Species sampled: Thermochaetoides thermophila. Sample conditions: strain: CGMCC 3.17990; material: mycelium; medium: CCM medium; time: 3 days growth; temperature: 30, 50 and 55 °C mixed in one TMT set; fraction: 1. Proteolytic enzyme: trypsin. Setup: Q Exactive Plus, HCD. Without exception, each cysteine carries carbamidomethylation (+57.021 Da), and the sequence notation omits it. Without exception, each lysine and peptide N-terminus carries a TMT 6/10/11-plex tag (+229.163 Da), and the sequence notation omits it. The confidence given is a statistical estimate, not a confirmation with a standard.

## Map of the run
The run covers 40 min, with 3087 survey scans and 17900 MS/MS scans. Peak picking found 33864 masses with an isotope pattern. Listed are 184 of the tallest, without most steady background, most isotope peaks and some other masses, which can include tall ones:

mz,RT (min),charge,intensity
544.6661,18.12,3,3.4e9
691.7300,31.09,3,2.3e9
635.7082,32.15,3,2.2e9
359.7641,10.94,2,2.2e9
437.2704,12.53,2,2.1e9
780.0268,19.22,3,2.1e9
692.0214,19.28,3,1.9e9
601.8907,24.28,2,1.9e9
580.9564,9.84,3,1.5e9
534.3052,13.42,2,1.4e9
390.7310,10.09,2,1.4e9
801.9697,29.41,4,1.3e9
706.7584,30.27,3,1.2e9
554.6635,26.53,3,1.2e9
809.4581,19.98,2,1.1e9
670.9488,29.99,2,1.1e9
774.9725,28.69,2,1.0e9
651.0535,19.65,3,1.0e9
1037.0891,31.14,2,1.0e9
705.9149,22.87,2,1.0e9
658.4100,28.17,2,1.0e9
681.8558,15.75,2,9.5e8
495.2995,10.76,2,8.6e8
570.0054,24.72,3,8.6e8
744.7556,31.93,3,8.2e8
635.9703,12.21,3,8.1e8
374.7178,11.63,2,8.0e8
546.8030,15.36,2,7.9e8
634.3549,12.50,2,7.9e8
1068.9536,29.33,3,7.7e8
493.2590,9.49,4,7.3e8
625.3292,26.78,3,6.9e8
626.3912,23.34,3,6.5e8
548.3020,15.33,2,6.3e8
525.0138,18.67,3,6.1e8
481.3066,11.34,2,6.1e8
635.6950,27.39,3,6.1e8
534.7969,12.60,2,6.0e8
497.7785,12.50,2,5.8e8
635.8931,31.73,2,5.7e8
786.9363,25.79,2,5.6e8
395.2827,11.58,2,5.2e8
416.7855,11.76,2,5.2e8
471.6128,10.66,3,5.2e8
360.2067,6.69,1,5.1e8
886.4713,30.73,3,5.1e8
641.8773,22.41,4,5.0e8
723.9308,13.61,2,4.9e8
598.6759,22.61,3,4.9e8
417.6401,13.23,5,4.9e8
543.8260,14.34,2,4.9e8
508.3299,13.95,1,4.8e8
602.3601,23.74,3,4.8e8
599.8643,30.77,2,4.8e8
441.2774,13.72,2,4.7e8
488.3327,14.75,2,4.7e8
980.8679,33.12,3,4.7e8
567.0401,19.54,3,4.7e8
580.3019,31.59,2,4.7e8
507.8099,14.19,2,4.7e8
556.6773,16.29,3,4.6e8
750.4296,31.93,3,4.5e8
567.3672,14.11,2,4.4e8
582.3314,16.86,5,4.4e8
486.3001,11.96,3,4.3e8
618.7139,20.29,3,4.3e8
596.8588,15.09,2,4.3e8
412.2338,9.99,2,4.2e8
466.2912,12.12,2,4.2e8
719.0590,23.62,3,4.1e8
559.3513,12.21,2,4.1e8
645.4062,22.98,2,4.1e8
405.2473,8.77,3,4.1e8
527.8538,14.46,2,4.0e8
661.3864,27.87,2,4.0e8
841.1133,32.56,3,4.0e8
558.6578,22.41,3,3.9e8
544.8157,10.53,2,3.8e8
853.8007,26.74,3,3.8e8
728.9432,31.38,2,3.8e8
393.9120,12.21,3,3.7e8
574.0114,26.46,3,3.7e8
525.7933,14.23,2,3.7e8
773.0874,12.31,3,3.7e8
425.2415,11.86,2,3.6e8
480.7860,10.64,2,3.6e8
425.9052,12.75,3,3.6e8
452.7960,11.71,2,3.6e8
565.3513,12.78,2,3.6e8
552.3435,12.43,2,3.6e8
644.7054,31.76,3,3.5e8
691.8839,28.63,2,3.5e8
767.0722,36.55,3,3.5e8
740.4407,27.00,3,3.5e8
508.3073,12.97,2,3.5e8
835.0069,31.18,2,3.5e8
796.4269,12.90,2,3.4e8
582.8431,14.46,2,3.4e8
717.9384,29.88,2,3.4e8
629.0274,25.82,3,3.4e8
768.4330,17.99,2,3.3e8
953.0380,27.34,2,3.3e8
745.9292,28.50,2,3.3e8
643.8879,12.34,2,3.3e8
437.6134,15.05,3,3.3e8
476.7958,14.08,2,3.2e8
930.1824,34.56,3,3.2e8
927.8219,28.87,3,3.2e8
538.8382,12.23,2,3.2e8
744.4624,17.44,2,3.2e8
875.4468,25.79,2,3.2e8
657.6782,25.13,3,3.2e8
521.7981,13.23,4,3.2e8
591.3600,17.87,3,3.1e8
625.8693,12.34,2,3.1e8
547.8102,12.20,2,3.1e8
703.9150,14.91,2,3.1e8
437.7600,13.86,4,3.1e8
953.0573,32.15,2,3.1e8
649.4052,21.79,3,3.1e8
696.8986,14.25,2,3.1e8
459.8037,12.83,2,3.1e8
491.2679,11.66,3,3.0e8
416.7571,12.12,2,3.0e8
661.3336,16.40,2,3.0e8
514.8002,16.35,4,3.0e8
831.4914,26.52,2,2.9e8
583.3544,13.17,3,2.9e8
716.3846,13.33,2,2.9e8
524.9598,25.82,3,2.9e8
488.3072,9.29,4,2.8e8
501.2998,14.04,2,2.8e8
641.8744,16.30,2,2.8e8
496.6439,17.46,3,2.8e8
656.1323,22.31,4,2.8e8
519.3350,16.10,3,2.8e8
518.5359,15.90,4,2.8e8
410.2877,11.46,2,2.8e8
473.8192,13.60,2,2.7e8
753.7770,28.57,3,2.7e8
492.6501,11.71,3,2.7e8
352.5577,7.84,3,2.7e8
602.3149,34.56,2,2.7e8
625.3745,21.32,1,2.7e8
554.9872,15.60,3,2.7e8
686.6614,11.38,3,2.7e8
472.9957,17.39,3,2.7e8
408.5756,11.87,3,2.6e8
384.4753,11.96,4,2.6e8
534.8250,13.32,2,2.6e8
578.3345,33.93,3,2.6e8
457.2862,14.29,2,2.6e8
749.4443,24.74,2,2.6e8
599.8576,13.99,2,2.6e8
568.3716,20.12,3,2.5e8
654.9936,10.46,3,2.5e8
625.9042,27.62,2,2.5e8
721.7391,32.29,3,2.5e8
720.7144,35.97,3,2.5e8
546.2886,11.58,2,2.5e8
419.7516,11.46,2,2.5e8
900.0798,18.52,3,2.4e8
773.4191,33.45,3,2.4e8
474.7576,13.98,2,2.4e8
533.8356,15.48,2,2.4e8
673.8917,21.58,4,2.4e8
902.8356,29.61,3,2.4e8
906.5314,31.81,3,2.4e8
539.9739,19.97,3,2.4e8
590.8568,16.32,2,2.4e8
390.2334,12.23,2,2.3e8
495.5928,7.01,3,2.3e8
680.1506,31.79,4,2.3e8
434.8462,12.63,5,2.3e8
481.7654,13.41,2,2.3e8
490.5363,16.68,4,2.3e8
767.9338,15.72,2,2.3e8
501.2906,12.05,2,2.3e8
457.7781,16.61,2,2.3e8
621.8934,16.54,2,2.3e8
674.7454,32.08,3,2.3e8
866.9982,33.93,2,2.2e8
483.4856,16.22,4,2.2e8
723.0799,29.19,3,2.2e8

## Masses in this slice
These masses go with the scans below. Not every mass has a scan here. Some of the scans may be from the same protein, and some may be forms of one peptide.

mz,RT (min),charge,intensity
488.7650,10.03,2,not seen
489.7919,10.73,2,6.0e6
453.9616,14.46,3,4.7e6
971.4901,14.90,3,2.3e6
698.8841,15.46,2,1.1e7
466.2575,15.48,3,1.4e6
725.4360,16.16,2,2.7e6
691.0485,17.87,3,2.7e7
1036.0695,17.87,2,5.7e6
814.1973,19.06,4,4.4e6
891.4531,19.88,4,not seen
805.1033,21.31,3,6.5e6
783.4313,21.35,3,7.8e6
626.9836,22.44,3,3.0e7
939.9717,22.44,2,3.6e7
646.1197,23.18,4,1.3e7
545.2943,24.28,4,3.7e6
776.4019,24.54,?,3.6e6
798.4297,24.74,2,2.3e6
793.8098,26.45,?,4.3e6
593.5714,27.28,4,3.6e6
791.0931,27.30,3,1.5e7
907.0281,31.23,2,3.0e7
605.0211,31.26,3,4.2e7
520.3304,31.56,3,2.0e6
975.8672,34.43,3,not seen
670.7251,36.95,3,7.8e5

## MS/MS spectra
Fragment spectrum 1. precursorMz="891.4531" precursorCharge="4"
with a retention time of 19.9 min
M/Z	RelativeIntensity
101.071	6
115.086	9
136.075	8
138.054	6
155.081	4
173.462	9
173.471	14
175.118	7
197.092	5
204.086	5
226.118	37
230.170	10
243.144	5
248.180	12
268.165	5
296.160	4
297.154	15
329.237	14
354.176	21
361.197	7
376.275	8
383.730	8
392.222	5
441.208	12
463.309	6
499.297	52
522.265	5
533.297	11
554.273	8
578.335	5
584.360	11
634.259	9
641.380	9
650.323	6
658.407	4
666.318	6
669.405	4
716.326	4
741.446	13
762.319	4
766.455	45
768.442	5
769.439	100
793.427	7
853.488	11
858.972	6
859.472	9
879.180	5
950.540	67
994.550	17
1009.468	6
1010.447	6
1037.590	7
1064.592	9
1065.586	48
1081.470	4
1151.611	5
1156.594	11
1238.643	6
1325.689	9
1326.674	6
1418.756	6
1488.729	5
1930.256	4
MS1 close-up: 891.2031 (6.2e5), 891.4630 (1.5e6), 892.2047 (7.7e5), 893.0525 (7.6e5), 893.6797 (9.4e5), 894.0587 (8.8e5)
Peak identities: Imm-Q 101.07, Imm-Y 136.08, int PG 155.08, y1+ 175.12, int QP 226.12, intact tag 230.17, int PGI 268.17, int PQA 297.15, b1+ 329.24, int QPQ 354.18, y7++ 383.73, int QQPS 441.21, y4+ 499.30, int PQAPQ 522.27, b4+ 584.36, b5+ 641.38, int PQAPQQ 650.32, int PQQPSQ 666.32, y6+ 669.41, a6+ 741.45, y7+ 766.46, b6+ 769.44, y8+ 853.49, y9+ 950.54, b8+ 994.55, a9+ 1037.59, y10+ 1064.59, b9+ 1065.59, y11+ 1151.61, y12+ 1238.64, y13+ 1325.69, b12+ 1418.76, y14+ 1488.73
Interpretation: VPSAGQPQAPQQPSQQSQYSSSNPSPGIPNLR at M+1
Certainty: confident, 98%

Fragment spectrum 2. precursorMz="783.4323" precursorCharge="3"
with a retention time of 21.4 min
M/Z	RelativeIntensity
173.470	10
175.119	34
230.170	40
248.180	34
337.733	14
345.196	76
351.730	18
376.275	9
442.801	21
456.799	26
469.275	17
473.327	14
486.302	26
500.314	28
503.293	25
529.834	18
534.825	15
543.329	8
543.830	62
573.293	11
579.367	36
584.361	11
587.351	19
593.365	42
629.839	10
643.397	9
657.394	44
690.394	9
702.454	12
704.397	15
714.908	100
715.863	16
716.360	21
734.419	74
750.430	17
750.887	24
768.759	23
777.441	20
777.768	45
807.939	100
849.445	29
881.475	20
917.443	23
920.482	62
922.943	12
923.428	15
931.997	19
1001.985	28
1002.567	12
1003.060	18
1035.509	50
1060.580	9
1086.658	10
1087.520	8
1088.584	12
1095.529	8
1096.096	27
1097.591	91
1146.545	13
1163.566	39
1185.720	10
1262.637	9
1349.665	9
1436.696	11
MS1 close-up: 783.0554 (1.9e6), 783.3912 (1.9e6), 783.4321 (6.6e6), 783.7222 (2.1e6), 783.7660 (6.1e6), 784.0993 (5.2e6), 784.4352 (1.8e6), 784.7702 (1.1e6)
Peak identities: y1+ 175.12, intact tag 230.17, b1+ 345.20, b2++ 351.73, b4++ 456.80, y4-NH3+ 469.28, y4+ 486.30, b5++ 500.31, b6-H2O++ 534.83, b6++ 543.83, b7-H2O++ 584.36, y5+ 587.35, b7++ 593.37, b8++ 657.39, b2+ 702.45, b9++ 714.91, y6+ 734.42, b10++ 750.43, b11++ 807.94, y7+ 849.45, b12++ 881.48, y8+ 920.48, b13++ 932.00, y9+ 1035.51, b6+ 1086.66, y10-NH3+ 1146.55, y10+ 1163.57, b7+ 1185.72, y11+ 1262.64, y12+ 1349.67, y13+ 1436.70
Interpretation: DKPISSVQDADFTPTLR
Certainty: confident, 99%

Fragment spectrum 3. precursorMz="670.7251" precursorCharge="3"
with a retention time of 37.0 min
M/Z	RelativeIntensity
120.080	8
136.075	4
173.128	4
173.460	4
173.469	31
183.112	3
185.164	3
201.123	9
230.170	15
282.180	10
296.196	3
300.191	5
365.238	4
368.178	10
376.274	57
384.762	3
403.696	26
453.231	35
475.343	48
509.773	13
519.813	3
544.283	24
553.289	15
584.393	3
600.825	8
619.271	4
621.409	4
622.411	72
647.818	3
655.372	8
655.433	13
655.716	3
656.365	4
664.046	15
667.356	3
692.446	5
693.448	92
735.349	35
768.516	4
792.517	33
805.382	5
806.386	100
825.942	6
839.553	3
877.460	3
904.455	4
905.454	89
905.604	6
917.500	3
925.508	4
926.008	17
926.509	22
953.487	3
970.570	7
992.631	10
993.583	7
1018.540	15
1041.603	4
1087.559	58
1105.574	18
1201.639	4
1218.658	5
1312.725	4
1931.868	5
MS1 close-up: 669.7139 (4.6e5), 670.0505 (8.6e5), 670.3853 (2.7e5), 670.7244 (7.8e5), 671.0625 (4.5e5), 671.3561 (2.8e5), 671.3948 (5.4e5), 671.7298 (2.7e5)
Peak identities: Imm-F 120.08, int LS-CO 173.13, int LS-H2O 183.11, int LS 201.12, intact tag 230.17, int VLS-H2O 282.18, int VLS 300.19, y1+ 376.27, y2+ 475.34, y3+ 622.41, y4+ 693.45, b4+ 735.35, y5+ 792.52, b5+ 806.39, a6+ 877.46, b6+ 905.45, y6+ 905.60, y7+ 992.63, b7+ 1018.54, b8-H2O+ 1087.56, b8+ 1105.57, b9+ 1218.66
Interpretation: EFNDAVLSLVAFVK
Certainty: confident, 99%
Probably mixed in: AVAIALAEAGADVLLVQR/3 at m/z 670.40, with b4+ 584.39, b5+ 655.43, b6+ 768.52, b7+ 839.55, y9+ 970.57, y10+ 1041.60

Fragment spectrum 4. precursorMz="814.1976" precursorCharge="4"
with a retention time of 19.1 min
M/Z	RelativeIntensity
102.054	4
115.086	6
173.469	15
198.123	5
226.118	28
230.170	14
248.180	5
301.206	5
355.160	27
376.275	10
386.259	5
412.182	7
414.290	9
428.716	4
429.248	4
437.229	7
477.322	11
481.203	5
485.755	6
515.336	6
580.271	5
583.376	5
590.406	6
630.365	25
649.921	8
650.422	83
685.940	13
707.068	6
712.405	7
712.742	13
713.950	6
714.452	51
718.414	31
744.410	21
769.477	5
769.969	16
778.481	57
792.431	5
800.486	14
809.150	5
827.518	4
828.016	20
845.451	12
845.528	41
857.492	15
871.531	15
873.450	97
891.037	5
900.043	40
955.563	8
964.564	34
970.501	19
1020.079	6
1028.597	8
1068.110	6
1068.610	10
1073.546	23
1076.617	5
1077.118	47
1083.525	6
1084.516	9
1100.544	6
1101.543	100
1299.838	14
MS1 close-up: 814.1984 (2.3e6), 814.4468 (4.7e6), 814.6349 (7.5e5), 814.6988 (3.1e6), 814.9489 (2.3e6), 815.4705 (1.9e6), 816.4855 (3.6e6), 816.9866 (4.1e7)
Peak identities: Imm-E 102.05, int PQ-CO 198.12, int PQ 226.12, intact tag 230.17, b1+ 301.21, int PQE 355.16, y1+ 376.28, int PQEG 412.18, b2+ 414.29, y2+ 477.32, b3+ 515.34, int GAPK 583.38, y3+ 590.41, b4+ 630.37, y8++ 650.42, y9++ 685.94, y10++ 714.45, y17+++ 718.41, b5+ 744.41, y11-H2O++ 769.48, y11-NH3++ 769.97, y11++ 778.48, y6-H2O+ 827.52, y12++ 828.02, a6+ 845.45, y6+ 845.53, y13++ 871.53, b6+ 873.45, y14-H2O++ 891.04, y14++ 900.04, y15-H2O++ 955.56, y15++ 964.56, b7+ 970.50, y16-NH3++ 1020.08, y16++ 1028.60, y17-H2O++ 1068.11, y17-NH3++ 1068.61, a8+ 1073.55, y17++ 1077.12, b8-H2O+ 1083.53, b8-NH3+ 1084.52, b8+ 1101.54, y8+ 1299.84
Interpretation: AITDNEPMPQEGSVQGAPKPSAITK
Certainty: confident, 99%

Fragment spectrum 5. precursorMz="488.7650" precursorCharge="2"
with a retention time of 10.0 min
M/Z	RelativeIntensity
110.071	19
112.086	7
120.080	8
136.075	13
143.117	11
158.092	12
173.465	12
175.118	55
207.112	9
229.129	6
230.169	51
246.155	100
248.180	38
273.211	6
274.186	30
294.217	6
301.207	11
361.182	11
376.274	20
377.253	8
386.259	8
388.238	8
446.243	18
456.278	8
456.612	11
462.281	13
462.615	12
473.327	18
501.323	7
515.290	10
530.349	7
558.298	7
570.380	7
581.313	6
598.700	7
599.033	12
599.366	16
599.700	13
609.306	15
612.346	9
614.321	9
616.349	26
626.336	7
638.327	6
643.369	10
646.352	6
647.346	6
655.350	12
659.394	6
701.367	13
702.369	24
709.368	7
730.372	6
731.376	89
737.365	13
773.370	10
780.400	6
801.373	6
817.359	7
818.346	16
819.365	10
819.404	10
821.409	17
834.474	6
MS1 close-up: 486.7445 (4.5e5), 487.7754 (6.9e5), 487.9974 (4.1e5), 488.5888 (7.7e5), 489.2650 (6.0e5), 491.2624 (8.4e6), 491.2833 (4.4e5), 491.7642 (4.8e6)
Peak identities: Imm-R-NH3 112.09, y1-NH3+ 158.09, y1+ 175.12, y2-NH3+ 229.13, intact tag 230.17, y2+ 246.16, a1+ 273.21, b1+ 301.21, y3+ 361.18, b2+ 388.24, a3+ 473.33, b3+ 501.32, b4+ 616.35, b5+ 731.38
Interpretation: ASLDDAR
Certainty: confident, 98%

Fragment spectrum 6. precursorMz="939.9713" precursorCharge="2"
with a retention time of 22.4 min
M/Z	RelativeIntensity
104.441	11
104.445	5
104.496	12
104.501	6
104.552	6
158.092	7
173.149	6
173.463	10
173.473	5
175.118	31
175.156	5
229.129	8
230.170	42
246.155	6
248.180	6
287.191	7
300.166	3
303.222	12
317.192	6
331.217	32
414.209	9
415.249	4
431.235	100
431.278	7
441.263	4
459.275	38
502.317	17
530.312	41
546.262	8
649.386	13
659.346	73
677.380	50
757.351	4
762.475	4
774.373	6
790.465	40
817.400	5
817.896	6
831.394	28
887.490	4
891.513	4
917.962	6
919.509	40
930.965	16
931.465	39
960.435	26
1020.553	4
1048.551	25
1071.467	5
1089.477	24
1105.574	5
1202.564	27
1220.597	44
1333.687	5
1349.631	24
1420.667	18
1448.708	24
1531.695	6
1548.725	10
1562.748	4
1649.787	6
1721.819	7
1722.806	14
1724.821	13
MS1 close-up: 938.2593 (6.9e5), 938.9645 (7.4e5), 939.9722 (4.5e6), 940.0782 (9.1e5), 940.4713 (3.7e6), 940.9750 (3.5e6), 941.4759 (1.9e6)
Peak identities: y1-NH3+ 158.09, y1+ 175.12, y2-NH3+ 229.13, intact tag 230.17, y2+ 246.16, y3-NH3+ 300.17, a1+ 303.22, y3+ 317.19, b1+ 331.22, y4-NH3+ 414.21, y4+ 431.24, a2+ 431.28, b2-H2O+ 441.26, b2+ 459.28, a3+ 502.32, b3+ 530.31, y5+ 546.26, a4+ 649.39, y6+ 659.35, b4+ 677.38, y7-NH3+ 757.35, a5+ 762.48, y7+ 774.37, b5+ 790.47, y8+ 831.39, a6+ 891.51, b6+ 919.51, prec-H2O++ 930.97, prec-NH3++ 931.47, y9+ 960.44, a7+ 1020.55, b7+ 1048.55, y10-H2O+ 1071.47, y10+ 1089.48, b8+ 1105.57, y11+ 1202.56, b9+ 1220.60, b10+ 1333.69, y12+ 1349.63, y13+ 1420.67, b11+ 1448.71, y14-NH3+ 1531.70, y14+ 1548.73, b12+ 1562.75
Interpretation: TQAFLEEGDLDNAAR
Certainty: confident, 99%

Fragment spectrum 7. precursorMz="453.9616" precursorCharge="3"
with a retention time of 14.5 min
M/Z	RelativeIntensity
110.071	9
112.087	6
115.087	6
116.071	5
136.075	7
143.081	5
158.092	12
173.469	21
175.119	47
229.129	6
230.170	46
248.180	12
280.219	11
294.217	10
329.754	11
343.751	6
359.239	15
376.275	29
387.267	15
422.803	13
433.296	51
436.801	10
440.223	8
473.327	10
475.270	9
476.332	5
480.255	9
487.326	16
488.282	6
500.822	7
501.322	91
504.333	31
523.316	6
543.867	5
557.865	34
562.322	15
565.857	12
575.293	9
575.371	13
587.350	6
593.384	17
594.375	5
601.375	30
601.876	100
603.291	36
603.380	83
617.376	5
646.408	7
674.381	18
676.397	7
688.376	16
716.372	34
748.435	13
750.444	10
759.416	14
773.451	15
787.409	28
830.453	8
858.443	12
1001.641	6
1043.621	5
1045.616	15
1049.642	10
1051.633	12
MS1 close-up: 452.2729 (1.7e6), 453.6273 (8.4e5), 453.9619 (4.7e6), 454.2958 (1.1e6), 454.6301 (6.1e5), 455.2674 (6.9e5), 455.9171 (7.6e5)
Peak identities: Imm-R-NH3 112.09, y1-NH3+ 158.09, y1+ 175.12, y2-NH3+ 229.13, intact tag 230.17, b1++ 294.22, b2++ 343.75, y3+ 359.24, b3++ 387.27, b4++ 436.80, y4+ 488.28, b5++ 501.32, b6++ 557.87, y5+ 587.35, b7++ 593.38, y6+ 674.38, y7+ 773.45, b5+ 1001.64
Interpretation: KVSVQ[Deamidated]LAR
Certainty: confident, 99%

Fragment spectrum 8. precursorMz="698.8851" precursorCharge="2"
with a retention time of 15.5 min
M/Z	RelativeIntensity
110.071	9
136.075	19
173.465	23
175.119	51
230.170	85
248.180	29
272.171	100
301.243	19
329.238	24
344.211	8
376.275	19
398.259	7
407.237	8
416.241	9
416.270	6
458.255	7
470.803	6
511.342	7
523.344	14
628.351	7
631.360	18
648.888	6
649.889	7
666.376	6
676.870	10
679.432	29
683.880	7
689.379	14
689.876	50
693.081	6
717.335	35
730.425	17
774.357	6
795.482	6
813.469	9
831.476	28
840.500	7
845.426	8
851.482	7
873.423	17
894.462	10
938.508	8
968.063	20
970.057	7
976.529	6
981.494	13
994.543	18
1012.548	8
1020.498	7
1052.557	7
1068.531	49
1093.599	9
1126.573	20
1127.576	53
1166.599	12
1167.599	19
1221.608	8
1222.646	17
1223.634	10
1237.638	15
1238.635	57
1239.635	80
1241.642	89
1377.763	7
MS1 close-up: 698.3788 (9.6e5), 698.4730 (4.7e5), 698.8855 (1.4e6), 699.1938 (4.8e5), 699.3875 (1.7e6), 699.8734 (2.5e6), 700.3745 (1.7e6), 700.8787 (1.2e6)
Peak identities: Imm-Y 136.08, y1+ 175.12, intact tag 230.17, a1+ 301.24, b1+ 329.24, b2-H2O+ 398.26, b2+ 416.27, b5+ 631.36, prec-H2O++ 689.88, b6+ 730.43, b7-H2O+ 813.47, b7+ 831.48, y8+ 894.46, b8-H2O+ 976.53, y9+ 981.49, b8+ 994.54, y10+ 1068.53, b9+ 1093.60, b10+ 1222.65
Interpretation: VSSGAVTYVER
Certainty: confident, 99%

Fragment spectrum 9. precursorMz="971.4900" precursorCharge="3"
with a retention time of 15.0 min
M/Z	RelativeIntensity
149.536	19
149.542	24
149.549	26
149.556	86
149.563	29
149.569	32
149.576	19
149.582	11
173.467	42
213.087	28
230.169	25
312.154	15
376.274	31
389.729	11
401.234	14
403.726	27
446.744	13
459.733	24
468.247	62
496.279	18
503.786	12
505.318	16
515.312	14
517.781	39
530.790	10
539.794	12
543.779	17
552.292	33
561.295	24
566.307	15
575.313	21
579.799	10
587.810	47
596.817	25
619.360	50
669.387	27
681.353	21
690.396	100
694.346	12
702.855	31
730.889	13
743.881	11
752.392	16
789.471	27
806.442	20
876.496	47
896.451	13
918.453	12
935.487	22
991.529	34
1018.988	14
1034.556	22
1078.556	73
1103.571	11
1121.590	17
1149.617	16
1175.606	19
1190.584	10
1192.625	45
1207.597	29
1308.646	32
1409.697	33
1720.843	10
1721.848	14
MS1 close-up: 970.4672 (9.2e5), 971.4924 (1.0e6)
Peak identities: none made
Interpretation: unassigned

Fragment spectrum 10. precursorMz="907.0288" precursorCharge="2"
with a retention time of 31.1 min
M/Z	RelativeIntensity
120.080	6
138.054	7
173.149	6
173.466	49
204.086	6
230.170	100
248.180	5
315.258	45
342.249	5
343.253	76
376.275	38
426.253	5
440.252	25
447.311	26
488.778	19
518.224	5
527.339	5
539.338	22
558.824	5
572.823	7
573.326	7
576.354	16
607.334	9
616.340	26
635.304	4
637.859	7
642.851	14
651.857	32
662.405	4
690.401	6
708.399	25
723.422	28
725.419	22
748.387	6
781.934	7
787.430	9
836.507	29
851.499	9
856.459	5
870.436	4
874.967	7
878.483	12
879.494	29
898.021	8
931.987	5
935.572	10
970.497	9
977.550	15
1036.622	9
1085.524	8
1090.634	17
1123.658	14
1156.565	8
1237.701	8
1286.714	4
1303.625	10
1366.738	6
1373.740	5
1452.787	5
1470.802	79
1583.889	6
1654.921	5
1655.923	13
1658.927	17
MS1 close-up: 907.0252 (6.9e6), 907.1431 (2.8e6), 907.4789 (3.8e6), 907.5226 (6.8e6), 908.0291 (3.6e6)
Peak identities: Imm-F 120.08, intact tag 230.17, a1+ 315.26, b1+ 343.25, y1+ 376.28, y2+ 447.31, b3+ 527.34, y3+ 576.35, int PSYSTV 635.30, a4+ 662.41, b4+ 690.40, y4+ 723.42, y5+ 836.51, b6+ 878.48, prec-H2O++ 898.02, y6+ 935.57, b7+ 977.55, y7+ 1036.62, b8+ 1090.63, y8+ 1123.66, b9+ 1237.70, y9+ 1286.71, b10+ 1366.74, y10+ 1373.74, y11-H2O+ 1452.79, y11+ 1470.80
Interpretation: LPSYSTVLFEAK
Certainty: confident, 99%

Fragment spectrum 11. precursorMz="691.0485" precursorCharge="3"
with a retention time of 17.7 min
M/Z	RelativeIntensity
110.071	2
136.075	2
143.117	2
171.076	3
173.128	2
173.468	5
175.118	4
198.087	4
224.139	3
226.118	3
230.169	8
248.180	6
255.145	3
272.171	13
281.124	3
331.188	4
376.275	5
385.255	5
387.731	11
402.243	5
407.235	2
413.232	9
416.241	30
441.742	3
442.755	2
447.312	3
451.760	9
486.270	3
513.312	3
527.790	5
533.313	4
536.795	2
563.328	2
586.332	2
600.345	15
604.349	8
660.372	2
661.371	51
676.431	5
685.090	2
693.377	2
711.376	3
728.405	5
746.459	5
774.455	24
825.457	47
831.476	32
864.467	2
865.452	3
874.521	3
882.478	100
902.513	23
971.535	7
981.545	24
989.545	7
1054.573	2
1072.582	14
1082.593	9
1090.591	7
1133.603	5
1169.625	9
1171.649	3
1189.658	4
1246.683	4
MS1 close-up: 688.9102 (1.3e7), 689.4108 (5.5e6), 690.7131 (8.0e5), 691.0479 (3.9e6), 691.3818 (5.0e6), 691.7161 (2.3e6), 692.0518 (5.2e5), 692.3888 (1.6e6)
Peak identities: y1+ 175.12, int PQ 226.12, intact tag 230.17, y2-NH3+ 255.15, y2+ 272.17, y3+ 385.26, y7++ 413.23, y8++ 441.74, y4+ 513.31, b3+ 533.31, y5+ 600.35, b4+ 604.35, b5+ 661.37, y6-NH3+ 711.38, y6+ 728.41, a6+ 746.46, b6+ 774.46, y7+ 825.46, b7+ 831.48, y8-H2O+ 864.47, y8-NH3+ 865.45, a8+ 874.52, y8+ 882.48, b8+ 902.51, b9-H2O+ 971.54, y9+ 981.55, b9+ 989.55, b10-H2O+ 1072.58, y10+ 1082.59, b10+ 1090.59, y11+ 1169.63, b11-H2O+ 1171.65, b11+ 1189.66, b12+ 1246.68
Interpretation: TTTAGLGASTVGPQSQLPR
Certainty: confident, 99%

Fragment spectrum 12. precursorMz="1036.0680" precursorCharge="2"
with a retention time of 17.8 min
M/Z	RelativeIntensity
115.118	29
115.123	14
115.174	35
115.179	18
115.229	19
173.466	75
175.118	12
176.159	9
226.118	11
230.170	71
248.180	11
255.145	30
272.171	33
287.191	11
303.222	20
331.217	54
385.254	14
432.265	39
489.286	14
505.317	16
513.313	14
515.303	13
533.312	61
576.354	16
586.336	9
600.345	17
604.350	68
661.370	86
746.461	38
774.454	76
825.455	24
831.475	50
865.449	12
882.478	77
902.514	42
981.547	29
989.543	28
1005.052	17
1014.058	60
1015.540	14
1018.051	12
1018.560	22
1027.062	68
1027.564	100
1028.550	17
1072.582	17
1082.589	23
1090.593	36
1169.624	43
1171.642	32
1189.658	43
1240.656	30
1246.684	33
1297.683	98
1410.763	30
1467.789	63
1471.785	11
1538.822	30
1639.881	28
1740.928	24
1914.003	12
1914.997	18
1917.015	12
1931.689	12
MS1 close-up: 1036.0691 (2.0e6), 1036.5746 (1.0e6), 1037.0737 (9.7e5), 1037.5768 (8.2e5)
Same neutral mass as scan 11, at another charge and at about the same time. Shared peaks include scan 11's y3+, y4+, y5+, y7+, y8+, y9+, y10+ and y11+.
Peak identities: y1+ 175.12, int PQ 226.12, intact tag 230.17, y2-NH3+ 255.15, y2+ 272.17, a1+ 303.22, b1+ 331.22, y3+ 385.25, b2+ 432.27, a3+ 505.32, y4+ 513.31, b3-H2O+ 515.30, b3+ 533.31, a4+ 576.35, b4-H2O+ 586.34, y5+ 600.35, b4+ 604.35, b5+ 661.37, a6+ 746.46, b6+ 774.45, y7+ 825.46, b7+ 831.48, y8-NH3+ 865.45, y8+ 882.48, b8+ 902.51, y9+ 981.55, b9+ 989.54, prec-H2O++ 1027.06, prec-NH3++ 1027.56, b10-H2O+ 1072.58, y10+ 1082.59, b10+ 1090.59, y11+ 1169.62, b11-H2O+ 1171.64, b11+ 1189.66, y12+ 1240.66, b12+ 1246.68, y13+ 1297.68, y14+ 1410.76, y15+ 1467.79, b14+ 1471.79, y16+ 1538.82, y17+ 1639.88, y18+ 1740.93
Interpretation: TTTAGLGASTVGPQSQLPR
Certainty: confident, 99%

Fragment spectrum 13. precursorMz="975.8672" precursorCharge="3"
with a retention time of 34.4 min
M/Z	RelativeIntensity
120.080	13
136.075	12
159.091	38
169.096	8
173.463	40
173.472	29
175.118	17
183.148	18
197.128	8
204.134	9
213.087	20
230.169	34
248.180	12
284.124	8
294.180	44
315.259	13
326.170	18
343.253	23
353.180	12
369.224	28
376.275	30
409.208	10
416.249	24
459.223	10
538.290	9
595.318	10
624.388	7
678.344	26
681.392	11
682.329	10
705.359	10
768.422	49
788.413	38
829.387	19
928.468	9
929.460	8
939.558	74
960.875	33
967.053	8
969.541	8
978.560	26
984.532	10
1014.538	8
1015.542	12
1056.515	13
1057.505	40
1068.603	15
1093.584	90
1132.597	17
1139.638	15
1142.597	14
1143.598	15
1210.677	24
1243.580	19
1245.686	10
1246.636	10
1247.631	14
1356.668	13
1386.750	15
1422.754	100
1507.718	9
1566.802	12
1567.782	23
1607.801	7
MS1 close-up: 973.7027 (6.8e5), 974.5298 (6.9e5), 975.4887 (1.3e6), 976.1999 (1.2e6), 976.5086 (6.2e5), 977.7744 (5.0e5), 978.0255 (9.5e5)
Peak identities: Imm-W 159.09, y1+ 175.12, intact tag 230.17, int PDA 284.12, int PID 326.17, int PPAS 353.18, b1+ 416.25, b4+ 681.39, b5+ 768.42, y8+ 939.56, b7+ 978.56, y9+ 1068.60, b8+ 1093.58, y10+ 1139.64, y11+ 1210.68, b11-H2O+ 1386.75, y13+ 1422.75
Interpretation: WPPASPIDPITVPDAAEPVVQELVR
Certainty: fairly confident, 90%

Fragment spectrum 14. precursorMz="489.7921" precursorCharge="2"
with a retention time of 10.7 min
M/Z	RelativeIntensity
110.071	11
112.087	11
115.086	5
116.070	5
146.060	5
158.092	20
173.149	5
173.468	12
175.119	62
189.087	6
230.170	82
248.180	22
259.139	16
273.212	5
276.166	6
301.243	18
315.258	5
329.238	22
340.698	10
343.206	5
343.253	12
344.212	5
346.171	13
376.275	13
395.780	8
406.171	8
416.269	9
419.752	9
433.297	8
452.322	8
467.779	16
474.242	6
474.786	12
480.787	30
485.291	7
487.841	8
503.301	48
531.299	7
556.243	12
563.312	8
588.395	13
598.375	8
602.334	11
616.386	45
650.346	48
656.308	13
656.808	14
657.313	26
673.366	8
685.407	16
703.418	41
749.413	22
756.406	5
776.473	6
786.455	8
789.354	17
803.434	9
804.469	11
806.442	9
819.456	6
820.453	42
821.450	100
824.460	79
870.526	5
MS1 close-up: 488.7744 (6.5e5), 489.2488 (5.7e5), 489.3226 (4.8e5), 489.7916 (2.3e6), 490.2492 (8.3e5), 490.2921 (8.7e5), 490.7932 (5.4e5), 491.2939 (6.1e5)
Peak identities: Imm-R-NH3 112.09, y1-NH3+ 158.09, y1+ 175.12, intact tag 230.17, y2-NH3+ 259.14, y2+ 276.17, a1+ 301.24, b1+ 329.24, y3-NH3+ 346.17, b2+ 416.27, prec-H2O++ 480.79, b3-H2O+ 485.29, b3+ 503.30, y5+ 563.31, b4-H2O+ 598.38, b4+ 616.39, y6+ 650.35, b5-H2O+ 685.41, b5+ 703.42, a6+ 776.47, b6-H2O+ 786.46, b6+ 804.47
Interpretation: VSSISTR
Certainty: confident, 99%

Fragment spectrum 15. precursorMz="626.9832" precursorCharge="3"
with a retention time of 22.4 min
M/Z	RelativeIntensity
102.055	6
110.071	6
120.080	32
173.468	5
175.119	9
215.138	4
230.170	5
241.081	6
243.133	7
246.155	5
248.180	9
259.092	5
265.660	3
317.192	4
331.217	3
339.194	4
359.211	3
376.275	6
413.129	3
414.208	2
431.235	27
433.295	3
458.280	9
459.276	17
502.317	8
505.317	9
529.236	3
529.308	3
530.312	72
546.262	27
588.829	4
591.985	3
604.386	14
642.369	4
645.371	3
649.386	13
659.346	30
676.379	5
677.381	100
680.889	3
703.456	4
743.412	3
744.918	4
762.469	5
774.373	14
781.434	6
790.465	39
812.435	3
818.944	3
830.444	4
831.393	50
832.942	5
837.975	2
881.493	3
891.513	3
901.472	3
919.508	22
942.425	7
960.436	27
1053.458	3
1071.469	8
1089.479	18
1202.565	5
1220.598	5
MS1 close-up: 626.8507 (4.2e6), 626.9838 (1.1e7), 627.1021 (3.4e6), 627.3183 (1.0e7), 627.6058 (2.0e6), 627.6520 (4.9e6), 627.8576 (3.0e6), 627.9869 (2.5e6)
Same neutral mass as scan 6, at another charge and at about the same time. The peaks in common include that scan's y4+, y5+, y6+, y7+, y8+, y9+, y10+ and y11+.
Peak identities: Imm-E 102.06, Imm-F 120.08, y1+ 175.12, int LE-CO 215.14, intact tag 230.17, int EE-H2O 241.08, int LE 243.13, y2+ 246.16, int EE 259.09, y3+ 317.19, b1+ 331.22, y4-NH3+ 414.21, y4+ 431.24, b2+ 459.28, a3+ 502.32, y5-NH3+ 529.24, b3+ 530.31, y5+ 546.26, a4+ 649.39, y6+ 659.35, b4+ 677.38, a5+ 762.47, y7+ 774.37, b5+ 790.47, y8+ 831.39, a6+ 891.51, b6+ 919.51, y9-H2O+ 942.43, y9+ 960.44, y10-H2O+ 1071.47, y10+ 1089.48, y11+ 1202.57, b9+ 1220.60
Interpretation: TQAFLEEGDLDNAAR
Certainty: confident, 99%

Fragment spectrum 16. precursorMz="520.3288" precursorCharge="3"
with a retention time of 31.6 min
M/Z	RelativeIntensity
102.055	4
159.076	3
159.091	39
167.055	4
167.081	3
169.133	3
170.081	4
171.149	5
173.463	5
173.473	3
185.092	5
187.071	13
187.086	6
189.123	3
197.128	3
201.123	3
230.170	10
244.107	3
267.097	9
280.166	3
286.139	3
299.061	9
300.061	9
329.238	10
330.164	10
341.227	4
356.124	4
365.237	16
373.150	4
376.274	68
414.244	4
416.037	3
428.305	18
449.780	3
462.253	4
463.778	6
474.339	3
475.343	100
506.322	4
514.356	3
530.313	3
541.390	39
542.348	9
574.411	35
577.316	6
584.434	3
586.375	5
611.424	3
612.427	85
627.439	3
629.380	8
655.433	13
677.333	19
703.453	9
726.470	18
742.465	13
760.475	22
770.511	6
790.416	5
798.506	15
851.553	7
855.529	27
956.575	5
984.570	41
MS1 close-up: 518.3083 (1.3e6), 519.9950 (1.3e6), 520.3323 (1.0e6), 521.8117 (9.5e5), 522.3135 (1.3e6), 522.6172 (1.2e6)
Peak identities: Imm-E 102.06, int GE-CO 159.08, Imm-W 159.09, int GE 187.07, intact tag 230.17, int WG 244.11, int GEV 286.14, b1+ 329.24, int WGE 373.15, y1+ 376.27, b2+ 428.31, y2+ 475.34, b3+ 541.39, y3+ 574.41, a4+ 584.43, b4+ 612.43, y4+ 703.45, y5-H2O+ 742.47, y5+ 760.48, a5+ 770.51, b5+ 798.51, b6+ 855.53, a7+ 956.58, b7+ 984.57
Interpretation: VVLAWGEVVK at M+1
Certainty: confident, 99%

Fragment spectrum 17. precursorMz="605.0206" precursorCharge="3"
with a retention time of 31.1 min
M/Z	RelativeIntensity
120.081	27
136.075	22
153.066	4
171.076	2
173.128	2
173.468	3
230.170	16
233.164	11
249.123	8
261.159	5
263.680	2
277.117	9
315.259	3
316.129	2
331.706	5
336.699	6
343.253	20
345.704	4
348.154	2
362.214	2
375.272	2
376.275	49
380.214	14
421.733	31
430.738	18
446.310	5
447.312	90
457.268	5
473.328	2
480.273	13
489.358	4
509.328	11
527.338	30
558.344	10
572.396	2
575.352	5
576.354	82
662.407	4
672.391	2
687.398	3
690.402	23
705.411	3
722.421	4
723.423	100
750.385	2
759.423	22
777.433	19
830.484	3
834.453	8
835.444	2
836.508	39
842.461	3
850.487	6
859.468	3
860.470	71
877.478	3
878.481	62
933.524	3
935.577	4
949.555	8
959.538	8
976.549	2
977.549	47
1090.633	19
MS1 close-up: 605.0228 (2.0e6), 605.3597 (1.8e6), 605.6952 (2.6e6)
The same neutral mass as scan 10, at another charge and at about the same time. The peaks in common include that scan's b7+, b8+, y1+, y2+, y3+, y4+, y5+ and y6+.
Peak identities: Imm-F 120.08, Imm-Y 136.08, intact tag 230.17, int LF-CO 233.16, int FE-CO 249.12, int LF 261.16, int FE 277.12, a1+ 315.26, b1+ 343.25, int PSY 348.15, y4++ 362.21, y1+ 376.28, y2+ 447.31, b3-H2O+ 509.33, b3+ 527.34, y3-H2O+ 558.34, y3+ 576.35, a4+ 662.41, b4-H2O+ 672.39, b4+ 690.40, y4-H2O+ 705.41, y4+ 723.42, b5-H2O+ 759.42, b5+ 777.43, y5+ 836.51, a6+ 850.49, b6-H2O+ 860.47, b6+ 878.48, y6+ 935.58, a7+ 949.56, b7-H2O+ 959.54, b7+ 977.55, b8+ 1090.63
Interpretation: LPSYSTVLFEAK
Certainty: confident, 99%

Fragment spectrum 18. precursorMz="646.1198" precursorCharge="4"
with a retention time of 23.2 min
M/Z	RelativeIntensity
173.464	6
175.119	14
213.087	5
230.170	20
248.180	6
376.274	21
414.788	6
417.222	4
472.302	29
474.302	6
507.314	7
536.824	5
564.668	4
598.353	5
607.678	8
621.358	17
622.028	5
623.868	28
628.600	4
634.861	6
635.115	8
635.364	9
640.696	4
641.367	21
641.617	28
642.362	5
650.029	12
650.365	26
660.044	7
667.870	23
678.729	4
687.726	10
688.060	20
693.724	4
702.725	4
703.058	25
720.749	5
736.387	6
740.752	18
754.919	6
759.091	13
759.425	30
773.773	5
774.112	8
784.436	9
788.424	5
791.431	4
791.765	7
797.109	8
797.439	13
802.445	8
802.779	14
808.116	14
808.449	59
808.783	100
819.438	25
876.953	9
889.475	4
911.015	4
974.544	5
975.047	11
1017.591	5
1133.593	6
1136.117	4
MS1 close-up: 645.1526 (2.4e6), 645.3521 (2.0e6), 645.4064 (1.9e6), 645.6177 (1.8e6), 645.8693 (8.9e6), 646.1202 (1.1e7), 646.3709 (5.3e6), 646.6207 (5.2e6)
Peak identities: y1+ 175.12, intact tag 230.17, b3++ 414.79, b4++ 472.30, y4+ 474.30, b5++ 536.82, b8+++ 564.67, b9+++ 598.35, b10+++ 622.03, y9++ 623.87, prec-H2O++++ 641.37, prec-NH3++++ 641.62, b11+++ 660.04, b7++ 667.87, b12+++ 703.06, b13+++ 740.75, y11++ 754.92, b14+++ 773.77, b14+++ M+1 774.11, y7+ 788.42, b15+++ 802.78, y12++ 819.44, y13++ 876.95, y8+ 889.48
Interpretation: QKIDEFDKTANELVSR at M+1
Certainty: confident, 99%

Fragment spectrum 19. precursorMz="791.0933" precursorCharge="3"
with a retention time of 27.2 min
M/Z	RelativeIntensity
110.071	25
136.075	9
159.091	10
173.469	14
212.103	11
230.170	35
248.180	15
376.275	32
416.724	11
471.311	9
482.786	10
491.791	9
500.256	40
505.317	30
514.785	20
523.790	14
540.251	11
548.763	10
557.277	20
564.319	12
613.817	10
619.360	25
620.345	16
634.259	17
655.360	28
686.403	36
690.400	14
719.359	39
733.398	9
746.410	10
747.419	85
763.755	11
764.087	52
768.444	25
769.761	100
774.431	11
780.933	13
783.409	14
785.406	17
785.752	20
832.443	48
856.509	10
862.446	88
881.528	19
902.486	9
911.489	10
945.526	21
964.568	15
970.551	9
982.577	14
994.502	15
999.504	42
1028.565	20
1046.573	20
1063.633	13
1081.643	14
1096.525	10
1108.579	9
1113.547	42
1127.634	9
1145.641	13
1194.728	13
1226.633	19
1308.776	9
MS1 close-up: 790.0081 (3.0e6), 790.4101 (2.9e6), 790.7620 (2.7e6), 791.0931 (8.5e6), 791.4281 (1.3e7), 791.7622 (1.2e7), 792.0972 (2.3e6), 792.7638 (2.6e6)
Peak identities: Imm-H 110.07, intact tag 230.17, y1+ 376.28, y7++ 500.26, y2+ 505.32, y8-NH3++ 548.76, y8++ 557.28, y9++ 613.82, y3+ 619.36, b4-CH4SO+ 655.36, y4+ 690.40, b4+ 719.36, b11-H2O++ 746.41, y5+ 747.42, b5-CH4SO+ 768.44, prec-CH4SO+++ 769.76, b5+ 832.44, y6+ 862.45, b6-CH4SO+ 881.53, b6+ 945.53, b7-CH4SO+ 982.58, y7+ 999.50, b7-H2O+ 1028.57, b7+ 1046.57, b8-CH4SO+ 1081.64, y8-NH3+ 1096.53, y8+ 1113.55, b8-H2O+ 1127.63, b8+ 1145.64, b9-CH4SO+ 1194.73, y9+ 1226.63, b10-CH4SO+ 1308.78
Interpretation: M[Oxidation]LNDIITVINHDGANEK
Certainty: confident, 99%

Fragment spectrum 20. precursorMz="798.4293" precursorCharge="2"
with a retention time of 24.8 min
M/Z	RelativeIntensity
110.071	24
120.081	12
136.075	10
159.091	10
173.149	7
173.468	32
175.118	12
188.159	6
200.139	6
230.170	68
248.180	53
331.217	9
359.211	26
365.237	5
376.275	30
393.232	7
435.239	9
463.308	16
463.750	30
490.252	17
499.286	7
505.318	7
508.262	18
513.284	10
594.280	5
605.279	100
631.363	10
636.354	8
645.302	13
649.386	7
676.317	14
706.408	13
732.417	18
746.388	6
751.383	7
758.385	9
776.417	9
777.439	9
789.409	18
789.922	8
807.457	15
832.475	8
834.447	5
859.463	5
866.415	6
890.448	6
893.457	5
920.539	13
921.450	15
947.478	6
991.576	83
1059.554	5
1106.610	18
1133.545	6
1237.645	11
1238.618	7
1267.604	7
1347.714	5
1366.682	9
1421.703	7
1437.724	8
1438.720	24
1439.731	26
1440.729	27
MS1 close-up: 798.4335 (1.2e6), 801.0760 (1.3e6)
Peak identities: Imm-W 159.09, intact tag 230.17, a1+ 331.22, b1+ 359.21, y1+ 376.28, y2+ 463.31, b2+ 490.25, b3+ 605.28, y3+ 649.39, b4+ 676.32, y4+ 706.41, b5+ 789.41, prec-NH3++ 789.92, y5+ 807.46, b6+ 890.45, y6+ 920.54, b7+ 947.48, y7+ 991.58, y8+ 1106.61, b8+ 1133.55, y9+ 1237.65
Interpretation: EMN[Deamidated]ALTGWSK
Certainty: confident, 99%

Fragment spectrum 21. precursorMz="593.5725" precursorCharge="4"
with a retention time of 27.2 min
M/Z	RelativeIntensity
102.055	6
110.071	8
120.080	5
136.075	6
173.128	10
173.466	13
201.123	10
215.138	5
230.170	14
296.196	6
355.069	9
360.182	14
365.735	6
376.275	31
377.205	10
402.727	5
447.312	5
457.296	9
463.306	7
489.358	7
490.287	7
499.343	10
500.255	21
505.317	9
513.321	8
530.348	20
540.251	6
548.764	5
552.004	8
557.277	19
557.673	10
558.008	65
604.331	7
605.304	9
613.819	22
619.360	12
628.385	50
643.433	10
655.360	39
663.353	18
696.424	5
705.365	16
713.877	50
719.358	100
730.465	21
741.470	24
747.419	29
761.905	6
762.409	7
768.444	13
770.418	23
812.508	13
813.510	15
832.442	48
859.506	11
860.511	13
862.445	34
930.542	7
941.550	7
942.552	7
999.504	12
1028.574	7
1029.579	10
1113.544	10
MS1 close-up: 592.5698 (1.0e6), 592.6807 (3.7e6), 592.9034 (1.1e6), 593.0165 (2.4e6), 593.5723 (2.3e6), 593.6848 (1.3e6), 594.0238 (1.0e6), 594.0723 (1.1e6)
The same neutral mass as scan 19, at another charge and at about the same time. Shared peaks include that scan's y3+, y5+, y6+, y7+, y7++, y8+, y8++ and y9++.
Peak identities: Imm-E 102.06, Imm-H 110.07, int TV-CO 173.13, int TV 201.12, int IT 215.14, intact tag 230.17, y1+ 376.28, b1+ 377.21, b2+ 490.29, y7++ 500.26, y2+ 505.32, y8-NH3++ 548.76, y8++ 557.28, b3+ 604.33, y9-NH3++ 605.30, y9++ 613.82, y3+ 619.36, b4-CH4SO+ 655.36, y10++ 663.35, y11-NH3++ 705.37, y11++ 713.88, b4+ 719.36, y5+ 747.42, y12-NH3++ 761.91, y12-NH3++ M+1 762.41, b5-CH4SO+ 768.44, y12++ 770.42, b5+ 832.44, y6+ 862.45, y7+ 999.50, y8+ 1113.54
Interpretation: M[Oxidation]LNDIITVINHDGANEK
Certainty: confident, 99%

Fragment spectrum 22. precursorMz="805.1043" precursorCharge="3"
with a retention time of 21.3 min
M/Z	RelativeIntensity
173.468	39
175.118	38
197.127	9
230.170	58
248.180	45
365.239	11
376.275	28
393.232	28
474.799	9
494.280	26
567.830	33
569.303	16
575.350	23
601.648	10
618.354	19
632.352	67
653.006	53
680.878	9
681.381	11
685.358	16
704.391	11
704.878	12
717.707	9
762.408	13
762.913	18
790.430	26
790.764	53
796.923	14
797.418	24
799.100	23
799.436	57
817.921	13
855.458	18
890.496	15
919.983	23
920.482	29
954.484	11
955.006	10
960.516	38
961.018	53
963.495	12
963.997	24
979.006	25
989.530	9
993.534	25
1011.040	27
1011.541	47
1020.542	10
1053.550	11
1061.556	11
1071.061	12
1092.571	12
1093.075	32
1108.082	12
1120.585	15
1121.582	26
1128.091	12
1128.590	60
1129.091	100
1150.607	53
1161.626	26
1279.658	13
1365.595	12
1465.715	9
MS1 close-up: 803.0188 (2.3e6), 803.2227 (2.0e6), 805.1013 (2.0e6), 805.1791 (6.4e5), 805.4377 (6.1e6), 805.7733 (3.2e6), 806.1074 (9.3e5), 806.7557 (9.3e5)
Peak identities: y1+ 175.12, intact tag 230.17, a1+ 365.24, b1+ 393.23, b4++ 474.80, b2+ 494.28, b6++ 567.83, y5+ 575.35, b7++ 632.35, b8++ 680.88, b8++ M+1 681.38, y6+ 704.39, b9++ 762.41, b9++ M+1 762.91, b10-H2O++ 796.92, b10-NH3++ 797.42, prec-H2O+++ 799.10, prec-NH3+++ 799.44, b11++ 855.46, y8+ 890.50, b12++ 919.98, b12++ M+1 920.48, b13-H2O++ 954.48, y15++ 960.52, y15++ M+1 961.02, b13++ 963.50, b13++ M+1 964.00, y16++ 1011.04, y16++ M+1 1011.54, y9+ 1053.55, b15-H2O++ 1061.56, y10+ 1150.61, y11+ 1279.66, y13+ 1465.72
Interpretation: YTPKGEEPYSVESLTVR
Certainty: confident, 99%

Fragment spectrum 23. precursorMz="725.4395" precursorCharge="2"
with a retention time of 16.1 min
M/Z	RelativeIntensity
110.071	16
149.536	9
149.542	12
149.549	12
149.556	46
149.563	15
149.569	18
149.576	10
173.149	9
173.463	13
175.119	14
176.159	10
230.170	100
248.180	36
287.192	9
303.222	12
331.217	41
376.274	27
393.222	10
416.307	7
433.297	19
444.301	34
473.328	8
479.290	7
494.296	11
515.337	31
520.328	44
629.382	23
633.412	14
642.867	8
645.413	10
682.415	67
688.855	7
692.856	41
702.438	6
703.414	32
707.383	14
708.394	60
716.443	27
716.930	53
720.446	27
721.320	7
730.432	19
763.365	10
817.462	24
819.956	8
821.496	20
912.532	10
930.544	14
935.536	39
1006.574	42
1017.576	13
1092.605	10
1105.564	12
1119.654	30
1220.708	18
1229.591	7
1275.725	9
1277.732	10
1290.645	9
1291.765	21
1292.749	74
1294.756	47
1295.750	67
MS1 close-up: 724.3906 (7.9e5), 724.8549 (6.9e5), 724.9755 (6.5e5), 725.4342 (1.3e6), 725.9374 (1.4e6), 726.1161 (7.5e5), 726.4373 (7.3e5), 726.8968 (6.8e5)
Peak identities: intact tag 230.17, a1+ 303.22, b1+ 331.22, y1+ 376.27, a2+ 416.31, y2+ 433.30, b2+ 444.30, b3+ 515.34, y3+ 520.33, b4+ 629.38, y4+ 633.41, y5-H2O+ 702.44, y5-NH3+ 703.41, prec-NH3++ 716.93, y5+ 720.45, b5+ 730.43, b6+ 817.46, y6+ 821.50, b7-H2O+ 912.53, b7+ 930.54, y7+ 935.54, y8+ 1006.57, b8+ 1017.58, y9+ 1119.65
Interpretation: TLANTSISGK
Certainty: confident, 99%

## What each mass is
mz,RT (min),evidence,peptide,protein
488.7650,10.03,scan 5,ASLDDAR,MICOS complex subunit MIC60 (G0SHY5)
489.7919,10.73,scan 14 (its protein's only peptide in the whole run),VSSISTR,Uncharacterized protein (G0S281) (rests on one peptide)
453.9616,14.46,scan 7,KVSVQ[Deamidated]LAR,RRM domain-containing protein (G0S6C7)
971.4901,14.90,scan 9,unlabelled,-
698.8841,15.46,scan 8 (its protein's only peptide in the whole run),VSSGAVTYVER,Uncharacterized protein (G0SEX6) (rests on one peptide)
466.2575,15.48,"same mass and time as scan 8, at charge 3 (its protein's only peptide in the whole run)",VSSGAVTYVER,Uncharacterized protein (G0SEX6) (rests on one peptide)
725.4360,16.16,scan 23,TLANTSISGK,RRM domain-containing protein (G0S6C7)
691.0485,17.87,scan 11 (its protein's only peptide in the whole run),TTTAGLGASTVGPQSQLPR,NSP1 (rests on one peptide)
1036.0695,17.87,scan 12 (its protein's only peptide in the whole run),TTTAGLGASTVGPQSQLPR,NSP1 (rests on one peptide)
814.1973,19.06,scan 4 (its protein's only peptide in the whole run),AITDNEPMPQEGSVQGAPKPSAITK,Serine/threonine-protein phosphatase 2A activator (G0SAI0) (rests on one peptide)
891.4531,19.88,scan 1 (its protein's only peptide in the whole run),VPSAGQPQAPQQPSQQSQYSSSNPSPGIPNLR at M+1,Serine/threonine-protein phosphatase 2A activator (G0SCD0) (rests on one peptide)
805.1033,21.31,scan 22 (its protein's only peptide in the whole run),YTPKGEEPYSVESLTVR,Small nuclear ribonucleoprotein Sm D1 (G0RZL0) (rests on one peptide)
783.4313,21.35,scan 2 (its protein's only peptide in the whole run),DKPISSVQDADFTPTLR,Serine/threonine-protein phosphatase 2A activator (G0SCD0) (rests on one peptide)
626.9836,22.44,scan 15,TQAFLEEGDLDNAAR,MICOS complex subunit MIC60 (G0SHY5)
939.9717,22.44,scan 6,TQAFLEEGDLDNAAR,MICOS complex subunit MIC60 (G0SHY5)
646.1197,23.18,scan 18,QKIDEFDKTANELVSR at M+1,MICOS complex subunit MIC60 (G0SHY5)
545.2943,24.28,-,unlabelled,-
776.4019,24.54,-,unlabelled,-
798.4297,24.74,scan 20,EMN[Deamidated]ALTGWSK,MICOS complex subunit MIC60 (G0SHY5)
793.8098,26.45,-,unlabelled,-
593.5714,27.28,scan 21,M[Oxidation]LNDIITVINHDGANEK,MICOS complex subunit MIC60 (G0SHY5)
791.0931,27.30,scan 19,M[Oxidation]LNDIITVINHDGANEK,MICOS complex subunit MIC60 (G0SHY5)
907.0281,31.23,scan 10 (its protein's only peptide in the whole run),LPSYSTVLFEAK,cyn1 (rests on one peptide)
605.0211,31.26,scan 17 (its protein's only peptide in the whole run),LPSYSTVLFEAK,cyn1 (rests on one peptide)
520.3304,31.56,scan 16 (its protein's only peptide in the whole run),VVLAWGEVVK at M+1,Threonylcarbamoyl-AMP synthase (G0SCG4) (rests on one peptide)
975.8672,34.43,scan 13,WPPASPIDPITVPDAAEPVVQELVR,MICOS complex subunit MIC60 (G0SHY5)
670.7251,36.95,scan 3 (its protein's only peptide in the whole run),EFNDAVLSLVAFVK,Uncharacterized protein (G0SAY5) (rests on one peptide)

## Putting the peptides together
- Scans 1 and 2: 2 peptides of Serine/threonine-protein phosphatase 2A activator (CTHT_0056780, G0SCD0, Chaetomium thermophilum). These scans cover residues 21-52 and 129-145 of its 468 residues.
- Scans 5, 6, 13, 15, 18, 19, 20 and 21: 6 peptides of MICOS complex subunit MIC60 (CTHT_0073820, G0SHY5, Chaetomium thermophilum). These scans cover residues 308-349, 385-400, 519-525 and 632-656 of its 693 residues.
- Scans 7 and 23: 2 peptides of RRM domain-containing protein (CTHT_0034440, G0S6C7, Chaetomium thermophilum). These scans cover residues 22-31 and 122-129 of its 369 residues.